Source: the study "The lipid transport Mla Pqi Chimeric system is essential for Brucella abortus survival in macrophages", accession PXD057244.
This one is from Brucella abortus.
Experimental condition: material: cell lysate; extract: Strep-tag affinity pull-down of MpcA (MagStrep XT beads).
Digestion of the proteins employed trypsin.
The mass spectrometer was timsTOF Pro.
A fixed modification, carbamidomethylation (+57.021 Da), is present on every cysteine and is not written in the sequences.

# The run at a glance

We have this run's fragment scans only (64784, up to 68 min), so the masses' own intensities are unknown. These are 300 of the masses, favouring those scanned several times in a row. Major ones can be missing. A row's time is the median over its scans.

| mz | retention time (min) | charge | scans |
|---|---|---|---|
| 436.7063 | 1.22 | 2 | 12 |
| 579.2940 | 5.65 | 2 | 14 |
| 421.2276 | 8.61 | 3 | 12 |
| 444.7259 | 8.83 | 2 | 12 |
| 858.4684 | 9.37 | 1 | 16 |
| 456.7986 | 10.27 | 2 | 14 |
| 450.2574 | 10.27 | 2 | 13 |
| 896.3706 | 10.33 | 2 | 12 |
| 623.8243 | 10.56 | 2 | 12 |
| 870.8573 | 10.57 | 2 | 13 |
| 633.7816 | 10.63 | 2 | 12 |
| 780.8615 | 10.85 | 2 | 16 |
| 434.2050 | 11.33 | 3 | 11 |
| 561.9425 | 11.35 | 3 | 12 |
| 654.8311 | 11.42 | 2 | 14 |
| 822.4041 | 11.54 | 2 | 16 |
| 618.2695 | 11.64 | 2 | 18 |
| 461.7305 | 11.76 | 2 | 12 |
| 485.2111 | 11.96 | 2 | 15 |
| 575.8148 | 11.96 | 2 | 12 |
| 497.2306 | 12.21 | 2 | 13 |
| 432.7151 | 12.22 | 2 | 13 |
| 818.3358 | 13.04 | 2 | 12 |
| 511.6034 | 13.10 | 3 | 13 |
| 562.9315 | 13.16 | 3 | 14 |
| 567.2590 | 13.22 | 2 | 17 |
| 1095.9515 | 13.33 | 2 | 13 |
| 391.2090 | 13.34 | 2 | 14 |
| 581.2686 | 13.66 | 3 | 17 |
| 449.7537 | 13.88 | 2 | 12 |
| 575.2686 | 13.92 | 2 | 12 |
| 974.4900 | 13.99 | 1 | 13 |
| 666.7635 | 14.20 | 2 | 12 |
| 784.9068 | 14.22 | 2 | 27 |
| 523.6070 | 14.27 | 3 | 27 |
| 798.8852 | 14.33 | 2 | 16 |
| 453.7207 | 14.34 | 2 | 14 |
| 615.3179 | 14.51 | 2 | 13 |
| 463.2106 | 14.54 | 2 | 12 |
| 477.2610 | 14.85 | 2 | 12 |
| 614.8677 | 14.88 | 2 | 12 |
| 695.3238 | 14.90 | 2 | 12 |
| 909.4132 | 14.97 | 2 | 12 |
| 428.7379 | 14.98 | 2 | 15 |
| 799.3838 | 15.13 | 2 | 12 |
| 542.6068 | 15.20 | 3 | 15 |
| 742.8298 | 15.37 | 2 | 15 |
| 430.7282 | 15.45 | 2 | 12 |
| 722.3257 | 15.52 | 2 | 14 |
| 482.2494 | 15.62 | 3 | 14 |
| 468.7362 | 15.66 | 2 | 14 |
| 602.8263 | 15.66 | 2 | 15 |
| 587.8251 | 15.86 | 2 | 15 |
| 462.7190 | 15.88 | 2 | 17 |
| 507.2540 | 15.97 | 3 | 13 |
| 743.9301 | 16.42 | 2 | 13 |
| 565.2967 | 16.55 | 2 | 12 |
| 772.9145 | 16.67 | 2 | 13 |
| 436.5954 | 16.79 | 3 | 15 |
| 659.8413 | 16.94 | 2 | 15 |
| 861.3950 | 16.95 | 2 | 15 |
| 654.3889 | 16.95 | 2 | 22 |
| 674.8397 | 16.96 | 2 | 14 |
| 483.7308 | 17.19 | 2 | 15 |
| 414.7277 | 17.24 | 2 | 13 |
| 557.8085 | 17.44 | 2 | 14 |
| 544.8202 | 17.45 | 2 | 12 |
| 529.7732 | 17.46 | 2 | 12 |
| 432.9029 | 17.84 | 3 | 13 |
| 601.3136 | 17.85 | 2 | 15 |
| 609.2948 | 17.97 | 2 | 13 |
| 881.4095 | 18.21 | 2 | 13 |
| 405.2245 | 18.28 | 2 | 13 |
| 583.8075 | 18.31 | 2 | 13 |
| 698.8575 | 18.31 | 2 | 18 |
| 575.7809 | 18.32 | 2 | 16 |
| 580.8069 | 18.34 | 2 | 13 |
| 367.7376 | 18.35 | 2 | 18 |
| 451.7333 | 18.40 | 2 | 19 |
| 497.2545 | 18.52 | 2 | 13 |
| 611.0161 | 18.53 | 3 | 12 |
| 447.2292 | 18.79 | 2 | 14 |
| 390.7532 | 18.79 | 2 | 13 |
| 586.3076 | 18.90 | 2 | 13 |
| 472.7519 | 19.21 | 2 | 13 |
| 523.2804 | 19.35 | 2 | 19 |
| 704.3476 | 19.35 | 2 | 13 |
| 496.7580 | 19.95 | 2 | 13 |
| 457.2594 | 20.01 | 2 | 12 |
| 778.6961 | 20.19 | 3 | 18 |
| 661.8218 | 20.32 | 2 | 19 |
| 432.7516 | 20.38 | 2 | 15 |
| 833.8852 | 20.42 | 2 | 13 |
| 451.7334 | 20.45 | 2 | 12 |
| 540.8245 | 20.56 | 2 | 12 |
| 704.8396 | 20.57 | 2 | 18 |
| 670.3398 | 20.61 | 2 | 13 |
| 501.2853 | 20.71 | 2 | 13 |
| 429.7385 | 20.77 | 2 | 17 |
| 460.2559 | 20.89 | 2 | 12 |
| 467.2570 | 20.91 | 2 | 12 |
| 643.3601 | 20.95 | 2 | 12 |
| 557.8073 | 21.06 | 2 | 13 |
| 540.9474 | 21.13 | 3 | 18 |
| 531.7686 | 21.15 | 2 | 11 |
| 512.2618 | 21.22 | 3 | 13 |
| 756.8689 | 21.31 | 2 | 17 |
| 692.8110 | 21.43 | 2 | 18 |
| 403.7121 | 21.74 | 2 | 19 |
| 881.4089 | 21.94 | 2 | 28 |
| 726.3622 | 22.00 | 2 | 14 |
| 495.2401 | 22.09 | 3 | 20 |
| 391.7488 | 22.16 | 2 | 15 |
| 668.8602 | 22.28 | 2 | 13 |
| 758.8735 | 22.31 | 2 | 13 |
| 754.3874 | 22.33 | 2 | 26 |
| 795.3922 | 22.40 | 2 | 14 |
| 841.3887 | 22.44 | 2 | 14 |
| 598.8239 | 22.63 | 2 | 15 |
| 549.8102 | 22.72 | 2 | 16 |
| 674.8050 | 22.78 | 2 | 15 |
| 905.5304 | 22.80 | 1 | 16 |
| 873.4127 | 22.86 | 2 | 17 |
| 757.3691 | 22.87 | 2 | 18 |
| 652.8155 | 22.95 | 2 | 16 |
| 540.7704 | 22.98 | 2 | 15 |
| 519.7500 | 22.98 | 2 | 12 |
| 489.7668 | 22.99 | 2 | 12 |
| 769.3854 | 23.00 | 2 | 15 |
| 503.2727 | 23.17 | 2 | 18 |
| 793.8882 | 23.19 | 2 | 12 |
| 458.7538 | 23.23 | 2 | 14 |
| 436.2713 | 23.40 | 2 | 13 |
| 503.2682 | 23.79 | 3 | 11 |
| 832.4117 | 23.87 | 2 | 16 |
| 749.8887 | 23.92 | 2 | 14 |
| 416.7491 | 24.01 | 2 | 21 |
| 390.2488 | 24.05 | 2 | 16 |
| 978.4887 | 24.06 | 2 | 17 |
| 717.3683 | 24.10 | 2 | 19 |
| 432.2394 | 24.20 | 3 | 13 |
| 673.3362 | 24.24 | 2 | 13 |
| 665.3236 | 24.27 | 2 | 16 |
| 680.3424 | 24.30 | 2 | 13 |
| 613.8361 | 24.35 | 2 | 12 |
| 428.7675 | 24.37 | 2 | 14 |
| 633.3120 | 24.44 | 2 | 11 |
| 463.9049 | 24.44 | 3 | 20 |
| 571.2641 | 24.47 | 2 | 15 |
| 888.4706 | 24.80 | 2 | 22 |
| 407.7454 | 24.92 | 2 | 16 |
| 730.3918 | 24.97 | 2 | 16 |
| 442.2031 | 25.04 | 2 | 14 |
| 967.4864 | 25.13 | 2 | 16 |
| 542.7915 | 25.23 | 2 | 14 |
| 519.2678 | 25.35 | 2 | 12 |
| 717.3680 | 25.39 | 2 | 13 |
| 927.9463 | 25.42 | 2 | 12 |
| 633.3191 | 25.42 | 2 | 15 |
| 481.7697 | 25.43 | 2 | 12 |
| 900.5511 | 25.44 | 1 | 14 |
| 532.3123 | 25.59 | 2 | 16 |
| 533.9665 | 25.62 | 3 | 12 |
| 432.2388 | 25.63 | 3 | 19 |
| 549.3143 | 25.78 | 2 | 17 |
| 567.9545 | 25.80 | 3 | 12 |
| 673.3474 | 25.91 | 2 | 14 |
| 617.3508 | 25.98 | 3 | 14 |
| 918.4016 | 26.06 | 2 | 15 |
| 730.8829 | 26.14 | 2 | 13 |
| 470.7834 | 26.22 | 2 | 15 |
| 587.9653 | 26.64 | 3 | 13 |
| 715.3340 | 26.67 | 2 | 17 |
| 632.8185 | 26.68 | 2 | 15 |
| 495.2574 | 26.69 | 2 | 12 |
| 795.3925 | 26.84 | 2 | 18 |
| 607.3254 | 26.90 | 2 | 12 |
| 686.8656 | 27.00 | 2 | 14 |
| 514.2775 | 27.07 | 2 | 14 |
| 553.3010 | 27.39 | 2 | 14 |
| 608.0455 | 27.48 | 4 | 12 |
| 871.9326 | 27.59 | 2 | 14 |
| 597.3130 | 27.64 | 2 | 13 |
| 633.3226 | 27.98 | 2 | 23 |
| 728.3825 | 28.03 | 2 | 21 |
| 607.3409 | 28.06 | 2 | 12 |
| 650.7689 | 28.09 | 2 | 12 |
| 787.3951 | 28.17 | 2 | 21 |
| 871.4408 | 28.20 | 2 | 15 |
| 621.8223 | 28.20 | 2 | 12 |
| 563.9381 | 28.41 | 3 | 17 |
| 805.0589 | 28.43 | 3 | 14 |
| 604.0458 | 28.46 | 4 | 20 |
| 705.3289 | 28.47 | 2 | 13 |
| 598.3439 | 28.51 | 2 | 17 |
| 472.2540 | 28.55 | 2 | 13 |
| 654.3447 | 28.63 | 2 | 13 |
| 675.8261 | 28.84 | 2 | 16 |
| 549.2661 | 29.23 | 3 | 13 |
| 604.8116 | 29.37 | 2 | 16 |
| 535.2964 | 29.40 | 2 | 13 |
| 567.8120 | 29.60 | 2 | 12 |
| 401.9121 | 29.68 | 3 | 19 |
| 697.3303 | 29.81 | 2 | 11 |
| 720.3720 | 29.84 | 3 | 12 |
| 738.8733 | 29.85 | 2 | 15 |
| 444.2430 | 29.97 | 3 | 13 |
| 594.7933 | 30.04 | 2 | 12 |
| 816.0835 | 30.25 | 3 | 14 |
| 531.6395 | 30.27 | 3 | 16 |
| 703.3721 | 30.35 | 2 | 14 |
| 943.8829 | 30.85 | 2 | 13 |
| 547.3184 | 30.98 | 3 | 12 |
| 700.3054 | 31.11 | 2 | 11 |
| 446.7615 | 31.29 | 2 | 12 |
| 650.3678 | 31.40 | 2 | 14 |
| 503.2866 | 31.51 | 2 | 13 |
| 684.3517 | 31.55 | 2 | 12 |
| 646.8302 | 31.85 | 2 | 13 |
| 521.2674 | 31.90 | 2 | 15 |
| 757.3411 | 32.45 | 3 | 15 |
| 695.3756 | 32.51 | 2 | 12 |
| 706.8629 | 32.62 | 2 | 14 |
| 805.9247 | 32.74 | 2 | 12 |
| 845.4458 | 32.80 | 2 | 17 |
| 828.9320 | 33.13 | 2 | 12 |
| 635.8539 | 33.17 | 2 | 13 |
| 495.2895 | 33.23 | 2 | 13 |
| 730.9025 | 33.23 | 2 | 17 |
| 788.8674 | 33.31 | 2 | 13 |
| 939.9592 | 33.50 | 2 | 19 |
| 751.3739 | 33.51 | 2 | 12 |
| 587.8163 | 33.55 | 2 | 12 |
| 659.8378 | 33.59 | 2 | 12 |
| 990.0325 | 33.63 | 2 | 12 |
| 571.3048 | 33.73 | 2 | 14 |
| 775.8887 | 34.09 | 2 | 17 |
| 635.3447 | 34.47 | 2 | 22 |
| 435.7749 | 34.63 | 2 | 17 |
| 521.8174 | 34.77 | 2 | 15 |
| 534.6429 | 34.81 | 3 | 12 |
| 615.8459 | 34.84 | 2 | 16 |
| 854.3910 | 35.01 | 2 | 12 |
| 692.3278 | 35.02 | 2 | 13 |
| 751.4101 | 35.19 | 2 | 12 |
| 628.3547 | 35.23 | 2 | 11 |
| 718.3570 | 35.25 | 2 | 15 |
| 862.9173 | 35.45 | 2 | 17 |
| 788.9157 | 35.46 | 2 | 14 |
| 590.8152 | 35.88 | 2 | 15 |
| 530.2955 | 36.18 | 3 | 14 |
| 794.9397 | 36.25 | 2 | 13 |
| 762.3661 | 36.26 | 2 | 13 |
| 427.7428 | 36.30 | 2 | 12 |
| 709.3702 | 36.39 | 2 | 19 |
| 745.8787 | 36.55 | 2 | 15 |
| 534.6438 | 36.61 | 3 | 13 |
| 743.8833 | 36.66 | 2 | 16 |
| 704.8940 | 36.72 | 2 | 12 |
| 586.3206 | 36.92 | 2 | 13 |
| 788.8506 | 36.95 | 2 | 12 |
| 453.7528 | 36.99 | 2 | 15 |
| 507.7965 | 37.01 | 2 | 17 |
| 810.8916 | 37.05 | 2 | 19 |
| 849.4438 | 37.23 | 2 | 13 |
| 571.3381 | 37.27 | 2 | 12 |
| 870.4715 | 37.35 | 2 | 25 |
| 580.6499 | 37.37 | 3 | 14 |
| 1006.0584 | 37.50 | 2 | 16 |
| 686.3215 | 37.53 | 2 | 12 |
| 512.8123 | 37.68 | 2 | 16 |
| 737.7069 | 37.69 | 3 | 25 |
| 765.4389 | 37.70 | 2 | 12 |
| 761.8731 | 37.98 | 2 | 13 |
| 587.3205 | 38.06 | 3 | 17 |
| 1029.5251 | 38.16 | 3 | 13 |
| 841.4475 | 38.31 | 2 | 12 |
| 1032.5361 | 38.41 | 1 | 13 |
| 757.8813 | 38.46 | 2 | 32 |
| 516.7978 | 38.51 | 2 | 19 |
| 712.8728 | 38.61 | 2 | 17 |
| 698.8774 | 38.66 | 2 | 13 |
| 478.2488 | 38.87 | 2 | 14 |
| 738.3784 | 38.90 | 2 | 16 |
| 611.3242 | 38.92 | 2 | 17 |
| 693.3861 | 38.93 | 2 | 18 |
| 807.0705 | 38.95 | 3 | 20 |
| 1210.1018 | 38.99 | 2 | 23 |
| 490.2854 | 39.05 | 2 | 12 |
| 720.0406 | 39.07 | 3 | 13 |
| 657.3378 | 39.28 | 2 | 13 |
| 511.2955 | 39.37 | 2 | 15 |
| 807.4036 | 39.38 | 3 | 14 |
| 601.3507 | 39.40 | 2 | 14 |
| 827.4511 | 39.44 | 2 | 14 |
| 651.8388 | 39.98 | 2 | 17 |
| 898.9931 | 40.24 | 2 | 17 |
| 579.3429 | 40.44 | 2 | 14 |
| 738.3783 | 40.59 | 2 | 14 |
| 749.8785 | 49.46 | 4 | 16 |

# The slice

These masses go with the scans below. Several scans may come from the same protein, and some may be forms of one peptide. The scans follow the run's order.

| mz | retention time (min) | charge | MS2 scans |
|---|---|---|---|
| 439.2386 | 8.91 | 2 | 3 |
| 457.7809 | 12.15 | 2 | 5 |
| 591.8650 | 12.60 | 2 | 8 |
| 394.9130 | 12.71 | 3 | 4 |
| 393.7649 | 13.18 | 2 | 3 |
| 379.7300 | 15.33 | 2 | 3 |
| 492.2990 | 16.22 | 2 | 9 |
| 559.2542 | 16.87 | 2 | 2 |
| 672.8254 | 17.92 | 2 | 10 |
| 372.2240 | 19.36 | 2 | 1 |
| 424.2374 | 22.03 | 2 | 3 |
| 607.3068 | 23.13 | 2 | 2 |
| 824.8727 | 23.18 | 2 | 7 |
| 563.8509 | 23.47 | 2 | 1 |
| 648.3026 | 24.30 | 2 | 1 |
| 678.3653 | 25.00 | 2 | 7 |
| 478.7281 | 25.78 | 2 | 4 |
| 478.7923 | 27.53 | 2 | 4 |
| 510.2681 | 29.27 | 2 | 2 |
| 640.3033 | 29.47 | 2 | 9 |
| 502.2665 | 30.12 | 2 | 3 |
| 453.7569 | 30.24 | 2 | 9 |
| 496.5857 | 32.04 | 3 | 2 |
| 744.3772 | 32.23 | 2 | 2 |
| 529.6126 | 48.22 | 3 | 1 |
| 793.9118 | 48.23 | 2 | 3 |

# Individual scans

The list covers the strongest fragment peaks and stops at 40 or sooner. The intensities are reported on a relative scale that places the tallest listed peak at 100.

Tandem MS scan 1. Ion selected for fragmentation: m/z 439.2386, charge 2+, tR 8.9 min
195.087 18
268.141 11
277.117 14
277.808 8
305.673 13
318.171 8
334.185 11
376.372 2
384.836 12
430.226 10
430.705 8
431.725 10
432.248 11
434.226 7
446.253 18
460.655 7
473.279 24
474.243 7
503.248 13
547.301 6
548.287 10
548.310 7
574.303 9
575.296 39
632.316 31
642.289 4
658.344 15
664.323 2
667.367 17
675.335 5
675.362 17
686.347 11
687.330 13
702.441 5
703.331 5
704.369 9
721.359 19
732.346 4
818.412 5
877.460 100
Fragment annotation: y5 at 503.248, y6 +A at 574.303, y7 +F at 721.359, b4 at 446.253, b5 +E at 575.296, b6 +G at 632.316, a5 at 547.301, precursor-H2O++ at 430.226, precursor at 877.460
Best match: RFAAEGAR - 99%
From: Oxidoreductase, short-chain dehydrogenase/reductase family (BruAb2_0455, Q578Q6)

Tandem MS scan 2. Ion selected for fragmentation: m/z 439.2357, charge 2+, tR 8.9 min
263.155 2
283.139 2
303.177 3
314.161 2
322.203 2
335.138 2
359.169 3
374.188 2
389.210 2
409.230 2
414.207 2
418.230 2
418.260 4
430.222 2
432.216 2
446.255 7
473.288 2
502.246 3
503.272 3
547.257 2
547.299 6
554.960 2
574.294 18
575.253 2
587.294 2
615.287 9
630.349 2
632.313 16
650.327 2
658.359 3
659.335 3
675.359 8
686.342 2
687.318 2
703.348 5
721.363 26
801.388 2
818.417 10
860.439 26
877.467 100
Same precursor as scan 1 and at about the same time. Shared peaks include that scan's b4, b6, y6 and y7.
Fragment annotation: y3 +GAR at 303.177, y4 +E at 432.216, y6 +AA at 574.294, y7 +F at 721.363, b4 at 446.255, b6 +EG at 632.313, b7 +A at 703.348, y4-H2O at 414.207, b6-NH3 at 615.287, a7 at 675.359, precursor at 877.467
Best match: RFAAEGAR - 99%
From: Oxidoreductase, short-chain dehydrogenase/reductase family (BruAb2_0455, Q578Q6)

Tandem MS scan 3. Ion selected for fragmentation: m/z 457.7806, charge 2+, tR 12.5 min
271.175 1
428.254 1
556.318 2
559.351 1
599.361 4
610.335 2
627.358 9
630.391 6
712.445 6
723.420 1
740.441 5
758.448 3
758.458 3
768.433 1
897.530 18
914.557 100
Fragment annotation: y5 at 559.351, y6 +A at 630.391, y7 +Q at 758.448, b5 at 556.318, b6 +A at 627.358, b7 +I at 740.441, y2-NH3 at 271.175, y4-H2O at 428.254, b6-NH3 at 610.335, b7-NH3 at 723.420, a6 at 599.361, a7 at 712.445, precursor at 914.557
Best match: RQAISAIR - 99%
From: Large ribosomal subunit protein bL17 (rplQ, Q57CT3)

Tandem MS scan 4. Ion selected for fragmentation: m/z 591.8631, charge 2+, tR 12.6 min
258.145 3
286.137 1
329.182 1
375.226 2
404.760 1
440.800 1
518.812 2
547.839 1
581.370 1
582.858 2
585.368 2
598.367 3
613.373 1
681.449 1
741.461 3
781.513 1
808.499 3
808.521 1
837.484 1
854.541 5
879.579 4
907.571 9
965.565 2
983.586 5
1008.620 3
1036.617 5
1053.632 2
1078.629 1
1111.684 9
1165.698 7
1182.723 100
Fragment annotation: y3 +VEK at 375.226, y5 +PI at 585.368, y6 +R at 741.461, y7 +I at 854.541, y8 +E at 983.586, y9 +K at 1111.684, b3 +AKE at 329.182, b5 +IR at 598.367, b7 +PI at 808.499, b7++ at 404.760, b8 +V at 907.571, b9 +E at 1036.617, b9++ at 518.812, y2-H2O at 258.145, y9-NH3++ at 547.839, a8 at 879.579, a9 at 1008.620, precursor-H2O++ at 582.858, precursor at 1182.723
Best match: AKEIRPIVEK - 99%
From: Large ribosomal subunit protein bL17 (rplQ, Q57CT3)

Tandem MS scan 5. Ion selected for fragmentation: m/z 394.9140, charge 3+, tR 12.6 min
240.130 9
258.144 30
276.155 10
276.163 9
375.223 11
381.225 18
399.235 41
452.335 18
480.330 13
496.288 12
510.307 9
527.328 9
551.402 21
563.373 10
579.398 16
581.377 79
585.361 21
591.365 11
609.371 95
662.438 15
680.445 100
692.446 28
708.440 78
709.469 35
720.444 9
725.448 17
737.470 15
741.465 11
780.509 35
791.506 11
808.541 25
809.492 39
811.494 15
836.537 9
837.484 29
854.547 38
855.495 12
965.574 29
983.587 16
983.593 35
The same neutral mass as scan 4, at another charge and at about the same time. Shared peaks include scan 4's y3, y5, y6, y7 and y8.
Fragment annotation: y2 +EK at 276.155, y3 +V at 375.223, y5 +PI at 585.361, y6 +R at 741.465, y7 +I at 854.547, y8 +E at 983.587, y2-H2O at 258.144, y7-H2O at 836.537, y8-H2O at 965.574
Best match: AKEIRPIVEK - 99%
From: Large ribosomal subunit protein bL17 (rplQ, Q57CT3)

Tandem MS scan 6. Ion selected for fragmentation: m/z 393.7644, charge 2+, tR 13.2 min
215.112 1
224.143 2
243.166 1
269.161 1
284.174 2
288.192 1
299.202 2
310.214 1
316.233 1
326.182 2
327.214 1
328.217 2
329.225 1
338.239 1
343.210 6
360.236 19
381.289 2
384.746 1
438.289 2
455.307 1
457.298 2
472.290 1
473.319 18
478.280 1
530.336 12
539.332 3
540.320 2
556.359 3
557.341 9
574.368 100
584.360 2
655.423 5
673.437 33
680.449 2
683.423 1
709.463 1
Fragment annotation: y3 +GKR at 360.236, y4 +L at 473.319, y5 +T at 574.368, y6 +V at 673.437, y3-NH3 at 343.210, y4-H2O at 455.307, y5-H2O at 556.359, y5-NH3 at 557.341, y6-H2O at 655.423, y6-H2O++ at 328.217
Best match: LVTLGKR - 99%
From: Large ribosomal subunit protein bL17 (rplQ, Q57CT3)

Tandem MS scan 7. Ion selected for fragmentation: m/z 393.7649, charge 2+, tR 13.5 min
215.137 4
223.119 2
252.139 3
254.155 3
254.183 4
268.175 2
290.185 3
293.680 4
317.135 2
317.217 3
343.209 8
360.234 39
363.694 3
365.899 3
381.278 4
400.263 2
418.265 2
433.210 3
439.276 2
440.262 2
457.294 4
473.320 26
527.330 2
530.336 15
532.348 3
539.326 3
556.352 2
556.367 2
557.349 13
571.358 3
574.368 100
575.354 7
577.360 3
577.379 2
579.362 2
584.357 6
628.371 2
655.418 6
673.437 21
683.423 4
Same precursor as scan 6 and at about the same time. Shared peaks include that scan's y3, y4, y5 and y6.
Fragment annotation: y3 +GKR at 360.234, y4 +L at 473.320, y5 +T at 574.368, y6 +V at 673.437, y3-NH3 at 343.209, y5-H2O at 556.352, y5-NH3 at 557.349, y6-H2O at 655.418, int TL at 215.137
Best match: LVTLGKR - 98%
From: Large ribosomal subunit protein bL17 (rplQ, Q57CT3)

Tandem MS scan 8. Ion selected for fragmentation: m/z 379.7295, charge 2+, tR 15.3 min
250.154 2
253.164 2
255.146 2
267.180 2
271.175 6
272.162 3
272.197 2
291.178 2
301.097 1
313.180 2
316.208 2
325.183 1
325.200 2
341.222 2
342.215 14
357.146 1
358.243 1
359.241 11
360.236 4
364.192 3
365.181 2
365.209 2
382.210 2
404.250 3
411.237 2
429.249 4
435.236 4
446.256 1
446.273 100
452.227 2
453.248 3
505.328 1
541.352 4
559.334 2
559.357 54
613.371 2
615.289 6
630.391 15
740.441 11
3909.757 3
Fragment annotation: y3 +AIR at 359.241, y4 +S at 446.273, y5 +I at 559.357, y6 +A at 630.391, y2-NH3 at 271.175, y3-NH3 at 342.215, y4-NH3 at 429.249, y5-H2O at 541.352, y6-NH3 at 613.371, b4-H2O at 382.210, b5-H2O at 453.248, int AIS at 272.162
Best match: QAISAIR - 99%
From: Large ribosomal subunit protein bL17 (rplQ, Q57CT3)

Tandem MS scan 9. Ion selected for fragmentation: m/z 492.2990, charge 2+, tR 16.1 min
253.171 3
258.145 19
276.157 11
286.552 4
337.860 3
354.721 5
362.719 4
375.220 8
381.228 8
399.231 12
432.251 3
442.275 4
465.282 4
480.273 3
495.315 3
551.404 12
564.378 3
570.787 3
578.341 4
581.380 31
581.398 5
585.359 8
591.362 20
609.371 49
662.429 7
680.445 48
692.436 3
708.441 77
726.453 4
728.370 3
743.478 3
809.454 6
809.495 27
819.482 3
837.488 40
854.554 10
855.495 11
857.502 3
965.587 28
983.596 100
Compared with scan 4, the neutral mass is about 199.13 Da lighter. The peaks in common include that scan's y3, y5 and y7. Shifted by that mass: that scan's b5 to 399.231 (b3 here), b7 to 609.371 (b5 here), b8 to 708.441 (b6 here), b9 to 837.488 (b7 here).
Fragment annotation: y2 +EK at 276.157, y3 +V at 375.220, y5 +PI at 585.359, y7 +IR at 854.554, b3 +EIR at 399.231, b5 +PI at 609.371, b6 +V at 708.441, b6++ at 354.721, b7 +E at 837.488, y2-H2O at 258.145, y6-NH3++ at 362.719, b3-H2O at 381.228, b5-H2O at 591.362, b7-H2O at 819.482, a5 at 581.380, a6 at 680.445
Best match: EIRPIVEK - 99%
From: Large ribosomal subunit protein bL17 (rplQ, Q57CT3)

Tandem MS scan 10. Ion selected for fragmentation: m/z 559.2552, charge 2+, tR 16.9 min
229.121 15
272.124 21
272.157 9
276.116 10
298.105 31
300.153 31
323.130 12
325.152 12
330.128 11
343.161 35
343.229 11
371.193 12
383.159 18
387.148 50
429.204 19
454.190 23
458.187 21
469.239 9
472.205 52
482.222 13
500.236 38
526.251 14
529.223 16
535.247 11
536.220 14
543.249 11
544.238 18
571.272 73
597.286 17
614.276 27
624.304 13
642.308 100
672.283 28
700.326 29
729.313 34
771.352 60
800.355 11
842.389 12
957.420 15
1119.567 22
Fragment annotation: y3 +DAA at 276.116, b2 +VE at 229.121, b3 +A at 300.153, b4 +E at 429.204, b5 +A at 500.236, b6 +A at 571.272, b7 +A at 642.308, b8 +E at 771.352, b9 +A at 842.389, b10 +D at 957.420, y5-H2O at 458.187, y6-H2O at 529.223, y9-H2O at 800.355, b5-H2O at 482.222, b7-H2O at 624.304, a3 at 272.157, int AEA at 272.124, int EAE at 330.128, int AEAA at 343.161, int AEAD at 387.148
Best match: VEAEAAAEADAA - 99%
From: Large ribosomal subunit protein bL17 (rplQ, Q57CT3)

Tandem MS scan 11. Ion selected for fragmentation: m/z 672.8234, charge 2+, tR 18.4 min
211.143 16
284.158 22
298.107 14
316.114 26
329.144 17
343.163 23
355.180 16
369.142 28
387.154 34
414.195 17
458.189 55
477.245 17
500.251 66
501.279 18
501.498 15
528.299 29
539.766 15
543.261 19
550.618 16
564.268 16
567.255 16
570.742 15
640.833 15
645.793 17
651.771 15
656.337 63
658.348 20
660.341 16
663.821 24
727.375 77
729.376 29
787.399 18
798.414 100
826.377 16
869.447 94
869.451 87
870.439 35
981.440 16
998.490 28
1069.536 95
Compared with scan 10, this peptide measures about 227.14 Da heavier. Moved by the same mass: that scan's b4 to 656.337 (b6 here), b5 to 727.375 (b7 here), b6 to 798.414 (b8 here), b7 to 869.447 (b9 here), b8 to 998.490 (b10 here).
Fragment annotation: b6 at 656.337, b7 +A at 727.375, b8 +A at 798.414, b9 +A at 869.447, b10 +E at 998.490, b11 +A at 1069.536, y4-H2O at 329.144, y5-H2O at 458.189, precursor-H2O++ at 663.821, int EAD at 316.114, int AEAA at 343.163, int AEAD at 387.154
Best match: ARVEAEAAAEADAA - 90%
From: Large ribosomal subunit protein bL17 (rplQ, Q57CT3)

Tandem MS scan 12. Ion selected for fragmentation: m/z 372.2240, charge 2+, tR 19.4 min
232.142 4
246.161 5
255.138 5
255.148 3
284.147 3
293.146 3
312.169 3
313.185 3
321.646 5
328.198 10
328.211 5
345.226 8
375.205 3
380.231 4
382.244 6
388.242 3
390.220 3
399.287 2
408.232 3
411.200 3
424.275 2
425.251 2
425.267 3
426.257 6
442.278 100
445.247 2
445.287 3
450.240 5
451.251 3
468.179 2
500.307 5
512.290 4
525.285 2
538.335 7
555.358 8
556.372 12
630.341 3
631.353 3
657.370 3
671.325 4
Fragment annotation: y2 +GR at 232.142, y3 +L at 345.226, y4 +P at 442.278, y5 +I at 555.358, y3-NH3 at 328.198, y4-NH3 at 425.251, y5-NH3 at 538.335
Best match: STIPLGR - 99%
From: Oxidoreductase, short-chain dehydrogenase/reductase family (BruAb2_0455, Q578Q6)

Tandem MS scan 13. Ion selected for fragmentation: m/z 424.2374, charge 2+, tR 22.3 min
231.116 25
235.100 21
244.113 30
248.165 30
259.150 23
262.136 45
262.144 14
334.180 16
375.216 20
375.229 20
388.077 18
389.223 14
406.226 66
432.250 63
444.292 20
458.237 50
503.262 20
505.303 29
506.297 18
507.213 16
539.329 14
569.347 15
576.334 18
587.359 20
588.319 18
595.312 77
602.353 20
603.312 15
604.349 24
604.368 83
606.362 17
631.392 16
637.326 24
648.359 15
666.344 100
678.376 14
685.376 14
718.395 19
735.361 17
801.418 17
Fragment annotation: y2 +TK at 248.165, y4 +SA at 406.226, y5 +V at 505.303, y6 +V at 604.368, b2 +GW at 244.113
Best match: GWVVSATK - 99%
From: Oxidoreductase, short-chain dehydrogenase/reductase family (BruAb2_0455, Q578Q6)

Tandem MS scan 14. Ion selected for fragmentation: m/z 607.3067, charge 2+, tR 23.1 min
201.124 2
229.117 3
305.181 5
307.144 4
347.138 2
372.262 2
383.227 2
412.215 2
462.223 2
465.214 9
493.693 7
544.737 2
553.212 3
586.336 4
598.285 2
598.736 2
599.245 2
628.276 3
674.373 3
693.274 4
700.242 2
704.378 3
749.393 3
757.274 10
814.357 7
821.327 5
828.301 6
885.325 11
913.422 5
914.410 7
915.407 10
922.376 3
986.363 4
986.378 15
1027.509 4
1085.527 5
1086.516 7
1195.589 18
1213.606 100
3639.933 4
Fragment annotation: y3 +ASK at 305.181, y4 +C at 465.214, y5 +Y at 628.276, y6 +W at 814.357, y7 +T at 915.407, y9 +GL at 1085.527, b5 at 586.336, b6 +Y at 749.393, b4-NH3 at 383.227, precursor at 1213.606
Best match: KGLTWYCASK - 99%
From: Oxidoreductase, short-chain dehydrogenase/reductase family (BruAb2_0455, Q578Q6)
Probable co-eluting peptide: DLTGAGM(+15.99)MDCK, 2+, precursor 607.74. Ions: b2 at 229.117, y2 at 307.144, y4 at 553.212, y6 at 757.274, y7 at 828.301, y8 at 885.325, y9 at 986.378

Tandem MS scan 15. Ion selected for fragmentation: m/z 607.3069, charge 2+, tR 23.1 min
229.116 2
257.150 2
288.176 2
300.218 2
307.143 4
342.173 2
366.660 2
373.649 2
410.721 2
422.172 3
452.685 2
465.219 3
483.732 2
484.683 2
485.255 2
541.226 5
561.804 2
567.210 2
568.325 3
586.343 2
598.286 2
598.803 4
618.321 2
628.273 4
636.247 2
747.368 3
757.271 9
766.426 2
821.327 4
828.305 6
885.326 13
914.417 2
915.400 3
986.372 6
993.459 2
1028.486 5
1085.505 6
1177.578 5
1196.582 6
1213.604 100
Same precursor as scan 14 and at about the same time. Shared peaks include scan 14's b5, y4, y5, y7 and y9.
Fragment annotation: y4 at 465.219, y5 +Y at 628.273, y7 +TW at 915.400, y8 +L at 1028.486, y9 +G at 1085.505, b5 at 586.343, b5-H2O at 568.325, precursor at 1213.604
Best match: KGLTWYCASK - 90%
From: Oxidoreductase, short-chain dehydrogenase/reductase family (BruAb2_0455, Q578Q6)
Probable co-eluting peptide: DLTGAGM(+15.99)MDCK, 2+, precursor 607.74. Ions: b2 at 229.116, y2 at 307.143, y3 at 422.172, y6 at 757.271, y7 at 828.305, y8 at 885.326, y9 at 986.372

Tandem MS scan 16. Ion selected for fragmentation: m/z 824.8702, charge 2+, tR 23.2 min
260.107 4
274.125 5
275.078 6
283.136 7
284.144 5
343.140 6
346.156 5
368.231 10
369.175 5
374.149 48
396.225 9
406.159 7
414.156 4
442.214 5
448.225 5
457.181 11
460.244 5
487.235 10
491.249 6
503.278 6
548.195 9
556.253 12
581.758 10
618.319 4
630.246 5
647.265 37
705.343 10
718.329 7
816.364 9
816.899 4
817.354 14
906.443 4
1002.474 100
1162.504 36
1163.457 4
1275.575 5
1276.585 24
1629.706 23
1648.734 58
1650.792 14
Fragment annotation: y5 at 503.278, y7 +SD at 705.343, y10 +PAE at 1002.474, y11 +C at 1162.504, y11++ at 581.758, y12 +L at 1275.575, b3 +VNC at 374.149, b4 +L at 487.235, b5 +C at 647.265, y8-NH3 at 817.354, b5-NH3 at 630.246, a3 at 346.156, precursor-NH3++ at 816.364, precursor at 1648.734, int LCPA at 442.214, int NCLC at 548.195
Best match: VNCLCPAESDGEGLK - 90%
From: Oxidoreductase, short-chain dehydrogenase/reductase family (BruAb2_0455, Q578Q6)

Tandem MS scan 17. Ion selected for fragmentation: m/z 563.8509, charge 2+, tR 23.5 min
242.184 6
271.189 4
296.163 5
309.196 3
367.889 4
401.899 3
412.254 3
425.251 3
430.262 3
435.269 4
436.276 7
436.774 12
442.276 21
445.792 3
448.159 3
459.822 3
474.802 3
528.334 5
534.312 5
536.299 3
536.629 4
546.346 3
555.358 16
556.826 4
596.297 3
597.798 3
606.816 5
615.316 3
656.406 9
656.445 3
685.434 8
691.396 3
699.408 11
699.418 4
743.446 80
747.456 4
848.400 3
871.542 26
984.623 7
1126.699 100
Fragment annotation: y4 at 442.276, y5 +I at 555.358, y6 +T at 656.406, y7 +S at 743.446, y8 +K at 871.542, y8++ at 436.276, y9 +L at 984.623, y10++ +A at 528.334, b7 at 685.434, y4-NH3 at 425.251, precursor at 1126.699
Best match: AALKSTIPLGR - 99%
From: Oxidoreductase, short-chain dehydrogenase/reductase family (BruAb2_0455, Q578Q6)

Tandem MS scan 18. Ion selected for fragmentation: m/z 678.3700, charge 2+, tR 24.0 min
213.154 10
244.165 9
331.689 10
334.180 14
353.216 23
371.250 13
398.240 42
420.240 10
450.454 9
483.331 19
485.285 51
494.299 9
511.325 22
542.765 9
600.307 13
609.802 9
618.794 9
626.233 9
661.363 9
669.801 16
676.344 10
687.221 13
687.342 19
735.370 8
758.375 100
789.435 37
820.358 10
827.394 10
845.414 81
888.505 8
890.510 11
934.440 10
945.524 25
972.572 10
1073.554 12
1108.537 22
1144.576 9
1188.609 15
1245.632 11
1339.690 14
Fragment annotation: y5 at 485.285, y6 +D at 600.307, y7 +S at 687.342, y8 +A at 758.375, y9 +S at 845.414, b4 at 398.240, b5 +I at 511.325, y9-H2O at 827.394, b5-NH3 at 494.299, a5 at 483.331
Best match: IVANISASDPAAAR - 90%
From: Glyoxalase family protein (BruAb2_0353, Q579A0)

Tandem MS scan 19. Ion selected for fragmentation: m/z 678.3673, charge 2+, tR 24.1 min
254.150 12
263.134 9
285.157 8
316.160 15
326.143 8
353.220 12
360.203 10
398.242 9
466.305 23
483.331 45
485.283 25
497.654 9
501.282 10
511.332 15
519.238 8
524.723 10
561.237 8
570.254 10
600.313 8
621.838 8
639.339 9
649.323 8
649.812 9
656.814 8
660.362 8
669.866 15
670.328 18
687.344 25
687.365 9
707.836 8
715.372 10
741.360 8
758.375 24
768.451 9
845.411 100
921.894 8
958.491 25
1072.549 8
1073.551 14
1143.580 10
The same precursor as scan 18 and at about the same time. Recurring here: scan 18's b4, b5, y5, y6, y7, y8 and y9.
Fragment annotation: y5 at 485.283, y6 +D at 600.313, y7 +S at 687.344, y8 +A at 758.375, y9 +S at 845.411, y10 +I at 958.491, y11 +N at 1072.549, y12 +A at 1143.580, b4 at 398.242, b5 +I at 511.332, y7-NH3 at 670.328, y8-NH3 at 741.360, a5 at 483.331, precursor-NH3++ at 669.866, int VAN at 285.157
Best match: IVANISASDPAAAR - 99%
From: Glyoxalase family protein (BruAb2_0353, Q579A0)

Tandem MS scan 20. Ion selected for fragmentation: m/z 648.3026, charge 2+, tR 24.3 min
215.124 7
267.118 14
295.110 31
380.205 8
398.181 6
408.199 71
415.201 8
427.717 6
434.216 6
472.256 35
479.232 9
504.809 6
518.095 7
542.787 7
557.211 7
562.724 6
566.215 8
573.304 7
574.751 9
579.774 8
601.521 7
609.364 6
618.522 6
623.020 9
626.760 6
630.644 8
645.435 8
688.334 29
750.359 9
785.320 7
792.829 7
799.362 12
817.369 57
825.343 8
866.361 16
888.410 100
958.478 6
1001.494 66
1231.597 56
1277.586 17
Fragment annotation: y4 at 472.256, y5 +T at 573.304, y6 +D at 688.334, y7 +E at 817.369, y8 +A at 888.410, y9 +L at 1001.494, b2 +M(+15.99)F at 295.110, b3 +L at 408.199, b4 +A at 479.232, y7-H2O at 799.362, a2 at 267.118, a3 at 380.205
Best match: M(+15.99)FLAEDTPEAR - 99%
From: Oxidoreductase, short-chain dehydrogenase/reductase family (BruAb2_0455, Q578Q6)

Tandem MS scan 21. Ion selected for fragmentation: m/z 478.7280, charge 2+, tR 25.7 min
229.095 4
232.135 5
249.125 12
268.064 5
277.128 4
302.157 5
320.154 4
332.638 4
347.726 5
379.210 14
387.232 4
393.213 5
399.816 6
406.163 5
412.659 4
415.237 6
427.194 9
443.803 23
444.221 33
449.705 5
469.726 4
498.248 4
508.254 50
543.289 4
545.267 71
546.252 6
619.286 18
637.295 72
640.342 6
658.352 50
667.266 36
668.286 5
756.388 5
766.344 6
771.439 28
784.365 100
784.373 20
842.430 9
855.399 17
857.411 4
Fragment annotation: y3 +FGR at 379.210, y4 +E at 508.254, y5 +E at 637.295, y6 +F at 784.365, y7 +A at 855.399, y5-H2O at 619.286, precursor-H2O++ at 469.726, int FEE at 406.163
Best match: TAFEEFGR - 99%
From: Oxidoreductase, short-chain dehydrogenase/reductase family (BruAb2_0455, Q578Q6)

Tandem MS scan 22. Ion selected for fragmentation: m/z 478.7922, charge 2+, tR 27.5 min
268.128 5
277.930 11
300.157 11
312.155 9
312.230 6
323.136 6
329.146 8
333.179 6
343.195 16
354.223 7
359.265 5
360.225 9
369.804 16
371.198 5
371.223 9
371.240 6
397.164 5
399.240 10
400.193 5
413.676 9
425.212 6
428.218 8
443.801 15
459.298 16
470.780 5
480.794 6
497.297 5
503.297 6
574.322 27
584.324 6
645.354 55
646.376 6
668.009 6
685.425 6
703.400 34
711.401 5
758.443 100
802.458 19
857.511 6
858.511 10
Fragment annotation: y3 +NVK at 360.225, y4 +V at 459.298, y5 +D at 574.322, y6 +A at 645.354, y7 +L at 758.443, y8 +V at 857.511, b3 +VVL at 312.230, b7 at 711.401, y3-NH3 at 343.195, int LAD at 300.157, int DVN at 329.146, int DVNV at 428.218
Best match: VVLADVNVK - 99%
From: Oxidoreductase, short-chain dehydrogenase/reductase family (BruAb2_0455, Q578Q6)

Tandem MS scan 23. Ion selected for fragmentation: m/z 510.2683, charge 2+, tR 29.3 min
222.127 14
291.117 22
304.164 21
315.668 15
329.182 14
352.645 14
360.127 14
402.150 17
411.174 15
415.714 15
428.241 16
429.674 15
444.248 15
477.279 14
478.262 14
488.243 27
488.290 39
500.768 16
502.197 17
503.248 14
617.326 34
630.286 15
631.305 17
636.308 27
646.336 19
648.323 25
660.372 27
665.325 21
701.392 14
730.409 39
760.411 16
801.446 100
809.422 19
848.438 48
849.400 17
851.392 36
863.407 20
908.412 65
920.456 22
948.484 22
Fragment annotation: y2 +ER at 304.164, y4 +LA at 488.290, y5 +E at 617.326, y6 +L at 730.409, y7 +A at 801.446, y8 +M(+15.99) at 948.484, precursor-CH4SO++ at 478.262
Best match: AM(+15.99)ALELAER - 90%
From: Oxidoreductase, short-chain dehydrogenase/reductase family (BruAb2_0455, Q578Q6)

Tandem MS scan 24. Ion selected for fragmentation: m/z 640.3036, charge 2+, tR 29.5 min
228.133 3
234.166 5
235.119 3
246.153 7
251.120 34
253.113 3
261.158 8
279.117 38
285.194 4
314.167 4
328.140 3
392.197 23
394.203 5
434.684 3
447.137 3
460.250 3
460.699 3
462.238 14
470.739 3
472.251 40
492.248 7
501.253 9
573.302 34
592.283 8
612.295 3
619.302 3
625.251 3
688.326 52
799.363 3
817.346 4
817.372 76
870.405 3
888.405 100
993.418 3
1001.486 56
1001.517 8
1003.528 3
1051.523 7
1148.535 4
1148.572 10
Relative to scan 20, the neutral mass is about 16.00 Da lighter. Shared peaks include that scan's y4, y5, y6, y7, y8 and y9. Moved by the same mass: that scan's b2 to 279.117, b3 to 392.197.
Fragment annotation: y2 +AR at 246.153, y4 +PE at 472.251, y5 +T at 573.302, y6 +D at 688.326, y7 +E at 817.372, y8 +A at 888.405, y9 +L at 1001.486, y9++ at 501.253, y10 +F at 1148.572, b2 +MF at 279.117, b3 +L at 392.197, b5 +AE at 592.283, y7-H2O at 799.363, y8-H2O at 870.405, y9-H2O++ at 492.248, a2 at 251.120, int FL at 261.158
Best match: MFLAEDTPEAR - 99%
From: Oxidoreductase, short-chain dehydrogenase/reductase family (BruAb2_0455, Q578Q6)

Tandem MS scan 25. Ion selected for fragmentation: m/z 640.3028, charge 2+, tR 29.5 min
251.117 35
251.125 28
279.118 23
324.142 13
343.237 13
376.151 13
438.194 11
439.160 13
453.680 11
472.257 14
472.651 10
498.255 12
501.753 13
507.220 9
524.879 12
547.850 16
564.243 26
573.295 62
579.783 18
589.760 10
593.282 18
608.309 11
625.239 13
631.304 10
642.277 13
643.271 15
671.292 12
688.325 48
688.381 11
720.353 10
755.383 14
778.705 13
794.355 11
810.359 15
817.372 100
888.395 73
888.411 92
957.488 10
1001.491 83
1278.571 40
Same precursor as scan 24 and at about the same time. The peaks in common include scan 24's b2, y4, y5, y6, y7, y8 and y9.
Fragment annotation: y4 at 472.257, y5 +T at 573.295, y6 +D at 688.325, y7 +E at 817.372, y8 +A at 888.411, y9 +L at 1001.491, b2 +MF at 279.118, y6-NH3 at 671.292, a2 at 251.125, precursor-H2O++ at 631.304
Best match: MFLAEDTPEAR - 99%
From: Oxidoreductase, short-chain dehydrogenase/reductase family (BruAb2_0455, Q578Q6)

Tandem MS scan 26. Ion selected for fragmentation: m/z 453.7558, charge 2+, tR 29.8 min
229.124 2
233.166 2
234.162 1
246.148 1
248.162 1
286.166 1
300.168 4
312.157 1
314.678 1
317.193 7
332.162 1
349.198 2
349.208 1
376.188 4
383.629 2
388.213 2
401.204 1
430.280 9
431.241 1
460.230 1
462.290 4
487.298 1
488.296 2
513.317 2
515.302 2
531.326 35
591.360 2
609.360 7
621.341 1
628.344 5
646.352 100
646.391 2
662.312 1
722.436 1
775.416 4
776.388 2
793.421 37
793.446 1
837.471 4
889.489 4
Fragment annotation: y3 +AAR at 317.193, y4 +L at 430.280, y5 +T at 531.326, y6 +D at 646.352, y7 +F at 793.421, b3 +LFD at 376.188, y3-NH3 at 300.168, y5-H2O at 513.317, y6-H2O at 628.344, y6-H2O++ at 314.678, y7-H2O at 775.416, y7-NH3 at 776.388, y7-H2O++ at 388.213, a2 at 233.166, int DTLA at 401.204
Best match: LFDTLAAR - 99%
From: Large ribosomal subunit protein bL17 (rplQ, Q57CT3)

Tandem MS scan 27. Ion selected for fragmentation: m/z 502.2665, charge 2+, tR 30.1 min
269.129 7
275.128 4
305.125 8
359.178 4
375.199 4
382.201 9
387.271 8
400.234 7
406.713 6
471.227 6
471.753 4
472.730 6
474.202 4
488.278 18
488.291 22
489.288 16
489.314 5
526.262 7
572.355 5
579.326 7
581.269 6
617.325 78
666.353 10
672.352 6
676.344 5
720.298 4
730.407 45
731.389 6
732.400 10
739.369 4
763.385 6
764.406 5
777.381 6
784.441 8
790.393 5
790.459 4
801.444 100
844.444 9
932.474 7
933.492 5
Relative to scan 23, the neutral mass is about 16.00 Da lighter. Shared peaks include scan 23's y4, y5, y6 and y7. Shifted by that mass: that scan's y8 to 932.474.
Fragment annotation: y3 +AER at 375.199, y4 +L at 488.278, y5 +E at 617.325, y6 +L at 730.407, y7 +A at 801.444, y8 +M at 932.474
Best match: AMALELAER - 99%
From: Oxidoreductase, short-chain dehydrogenase/reductase family (BruAb2_0455, Q578Q6)

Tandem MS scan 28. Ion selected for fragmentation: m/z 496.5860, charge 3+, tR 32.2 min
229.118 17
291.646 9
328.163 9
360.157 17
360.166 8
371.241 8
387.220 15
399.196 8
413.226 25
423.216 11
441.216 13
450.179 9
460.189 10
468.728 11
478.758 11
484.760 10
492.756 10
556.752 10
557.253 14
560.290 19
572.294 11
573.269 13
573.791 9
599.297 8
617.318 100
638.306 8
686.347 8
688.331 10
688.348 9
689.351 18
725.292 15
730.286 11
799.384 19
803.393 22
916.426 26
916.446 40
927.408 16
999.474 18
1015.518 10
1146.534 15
Fragment annotation: y3 +THR at 413.226, y4 +F at 560.290, y5 +G at 617.318, y6 +A at 688.348, y8 +NN at 916.446, y9 +V at 1015.518, y10 +M at 1146.534, b2 +ID at 229.118, b6 at 686.347, y5-H2O at 599.297, int VNN at 328.163, int DIM at 360.157, int VNNA at 399.196
Best match: IDIMVNNAGFTHR - 99%
From: Oxidoreductase, short-chain dehydrogenase/reductase family (BruAb2_0455, Q578Q6)

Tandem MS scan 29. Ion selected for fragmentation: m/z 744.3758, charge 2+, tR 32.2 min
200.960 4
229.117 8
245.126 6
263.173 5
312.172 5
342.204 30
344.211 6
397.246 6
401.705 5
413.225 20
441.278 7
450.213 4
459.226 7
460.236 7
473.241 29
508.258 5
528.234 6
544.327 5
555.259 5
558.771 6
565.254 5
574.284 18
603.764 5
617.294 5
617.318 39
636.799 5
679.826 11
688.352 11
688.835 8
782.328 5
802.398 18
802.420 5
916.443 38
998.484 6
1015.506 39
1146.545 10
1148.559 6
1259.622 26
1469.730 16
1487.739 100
Same neutral mass as scan 28, at another charge and at about the same time. Shared peaks include that scan's b2, y3, y5, y6, y8, y9 and y10.
Fragment annotation: y2 +HR at 312.172, y3 +T at 413.225, y5 +GF at 617.318, y6 +A at 688.352, y7 +N at 802.398, y7++ at 401.705, y8 +N at 916.443, y9 +V at 1015.506, y9++ at 508.258, y10 +M at 1146.545, y11 +I at 1259.622, b2 +ID at 229.117, b3 +I at 342.204, b4 +M at 473.241, y8-NH3++ at 450.213, y9-NH3 at 998.484, y10-NH3++ at 565.254, precursor at 1487.739, int DIMV at 459.226
Best match: IDIMVNNAGFTHR - 99%
From: Oxidoreductase, short-chain dehydrogenase/reductase family (BruAb2_0455, Q578Q6)

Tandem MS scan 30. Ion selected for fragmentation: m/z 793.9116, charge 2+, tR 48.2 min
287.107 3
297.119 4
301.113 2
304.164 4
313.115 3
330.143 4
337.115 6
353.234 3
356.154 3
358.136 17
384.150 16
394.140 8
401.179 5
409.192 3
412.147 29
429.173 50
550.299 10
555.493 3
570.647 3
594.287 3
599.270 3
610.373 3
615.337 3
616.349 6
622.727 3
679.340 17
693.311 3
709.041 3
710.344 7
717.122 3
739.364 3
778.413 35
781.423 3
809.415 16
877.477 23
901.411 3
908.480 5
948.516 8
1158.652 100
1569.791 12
Fragment annotation: y2 +ER at 304.164, y4 +FV at 550.299, y5 +E at 679.340, y6 +V at 778.413, y7 +V at 877.477, y8 +A at 948.516, y10 +PL at 1158.652, b4 at 358.136, b5 +A at 429.173, b8 +PLA at 710.344, b9 +V at 809.415, b10 +V at 908.480, b5-NH3 at 412.147, a4 at 330.143, a5 at 401.179, a9 at 781.423, int DNA at 301.113
Best match: AGDNAPLAVVEFVER - 99%
From: Large ribosomal subunit protein bL17 (rplQ, Q57CT3)

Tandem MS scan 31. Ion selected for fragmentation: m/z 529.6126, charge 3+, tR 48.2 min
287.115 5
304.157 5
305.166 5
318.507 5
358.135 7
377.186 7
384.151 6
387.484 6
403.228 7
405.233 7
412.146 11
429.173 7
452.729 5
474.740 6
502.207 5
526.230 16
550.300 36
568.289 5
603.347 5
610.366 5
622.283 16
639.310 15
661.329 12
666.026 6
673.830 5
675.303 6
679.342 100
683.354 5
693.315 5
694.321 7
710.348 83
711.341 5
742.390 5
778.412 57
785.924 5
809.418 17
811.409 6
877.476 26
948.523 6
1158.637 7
The same neutral mass as scan 30, at another charge and at about the same time. Recurring here: that scan's b9, y2, y4, y5, y6, y7, y8 and y10.
Fragment annotation: y2 +ER at 304.157, y3 +V at 403.228, y4 +F at 550.300, y5 +E at 679.342, y6 +V at 778.412, y7 +V at 877.476, y8 +A at 948.523, y10 +PL at 1158.637, b4 at 358.135, b5 +A at 429.173, b6 +P at 526.230, b7 +L at 639.310, b8 +A at 710.348, b9 +V at 809.418, y5-H2O at 661.329, b5-NH3 at 412.146, b7-NH3 at 622.283, b8-NH3 at 693.315
Best match: AGDNAPLAVVEFVER - 99%
From: Large ribosomal subunit protein bL17 (rplQ, Q57CT3)

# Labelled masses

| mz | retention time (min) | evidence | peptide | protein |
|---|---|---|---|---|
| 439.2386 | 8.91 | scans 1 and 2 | RFAAEGAR | Oxidoreductase, short-chain dehydrogenase/reductase family (Q578Q6) |
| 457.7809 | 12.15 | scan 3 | RQAISAIR | rplQ |
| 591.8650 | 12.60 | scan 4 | AKEIRPIVEK | rplQ |
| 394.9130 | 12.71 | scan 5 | AKEIRPIVEK | rplQ |
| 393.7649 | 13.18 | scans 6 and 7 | LVTLGKR | rplQ |
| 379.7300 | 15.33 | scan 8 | QAISAIR | rplQ |
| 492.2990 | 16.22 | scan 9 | EIRPIVEK | rplQ |
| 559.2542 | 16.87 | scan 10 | VEAEAAAEADAA | rplQ |
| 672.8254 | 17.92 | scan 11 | ARVEAEAAAEADAA | rplQ |
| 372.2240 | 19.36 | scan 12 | STIPLGR | Oxidoreductase, short-chain dehydrogenase/reductase family (Q578Q6) |
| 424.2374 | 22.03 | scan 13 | GWVVSATK | Oxidoreductase, short-chain dehydrogenase/reductase family (Q578Q6) |
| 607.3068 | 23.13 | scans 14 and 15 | KGLTWYCASK | Oxidoreductase, short-chain dehydrogenase/reductase family (Q578Q6) |
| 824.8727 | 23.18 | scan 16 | VNCLCPAESDGEGLK | Oxidoreductase, short-chain dehydrogenase/reductase family (Q578Q6) |
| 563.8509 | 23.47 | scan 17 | AALKSTIPLGR | Oxidoreductase, short-chain dehydrogenase/reductase family (Q578Q6) |
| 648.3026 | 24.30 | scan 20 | M(+15.99)FLAEDTPEAR | Oxidoreductase, short-chain dehydrogenase/reductase family (Q578Q6) |
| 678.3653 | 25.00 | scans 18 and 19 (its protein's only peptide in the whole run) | IVANISASDPAAAR | Glyoxalase family protein (Q579A0) (rests on one peptide) |
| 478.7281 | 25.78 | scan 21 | TAFEEFGR | Oxidoreductase, short-chain dehydrogenase/reductase family (Q578Q6) |
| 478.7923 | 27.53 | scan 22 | VVLADVNVK | Oxidoreductase, short-chain dehydrogenase/reductase family (Q578Q6) |
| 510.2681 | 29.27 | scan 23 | AM(+15.99)ALELAER | Oxidoreductase, short-chain dehydrogenase/reductase family (Q578Q6) |
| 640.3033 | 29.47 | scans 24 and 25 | MFLAEDTPEAR | Oxidoreductase, short-chain dehydrogenase/reductase family (Q578Q6) |
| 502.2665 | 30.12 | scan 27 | AMALELAER | Oxidoreductase, short-chain dehydrogenase/reductase family (Q578Q6) |
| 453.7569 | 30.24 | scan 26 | LFDTLAAR | rplQ |
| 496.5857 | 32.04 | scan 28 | IDIMVNNAGFTHR | Oxidoreductase, short-chain dehydrogenase/reductase family (Q578Q6) |
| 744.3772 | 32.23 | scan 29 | IDIMVNNAGFTHR | Oxidoreductase, short-chain dehydrogenase/reductase family (Q578Q6) |
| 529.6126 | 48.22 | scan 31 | AGDNAPLAVVEFVER | rplQ |
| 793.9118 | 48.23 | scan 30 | AGDNAPLAVVEFVER | rplQ |

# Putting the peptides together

- Scans 1, 2, 12, 13, 14, 15, 16, 17, 20, 21, 22, 23, 24, 25, 27, 28 and 29: 11 peptides of Oxidoreductase, short-chain dehydrogenase/reductase family (BruAb2_0455, Q578Q6). These scans cover residues 25-41, 73-93, 148-174 and 178-214 of its 249 residues.
- Scans 3, 4, 5, 6, 7, 8, 9, 10, 11, 26, 30 and 31: 9 peptides of Large ribosomal subunit protein bL17 (rplQ, Q57CT3). These scans cover residues 41-57, 64-71, 79-86, 104-118 and 129-142 of its 142 residues.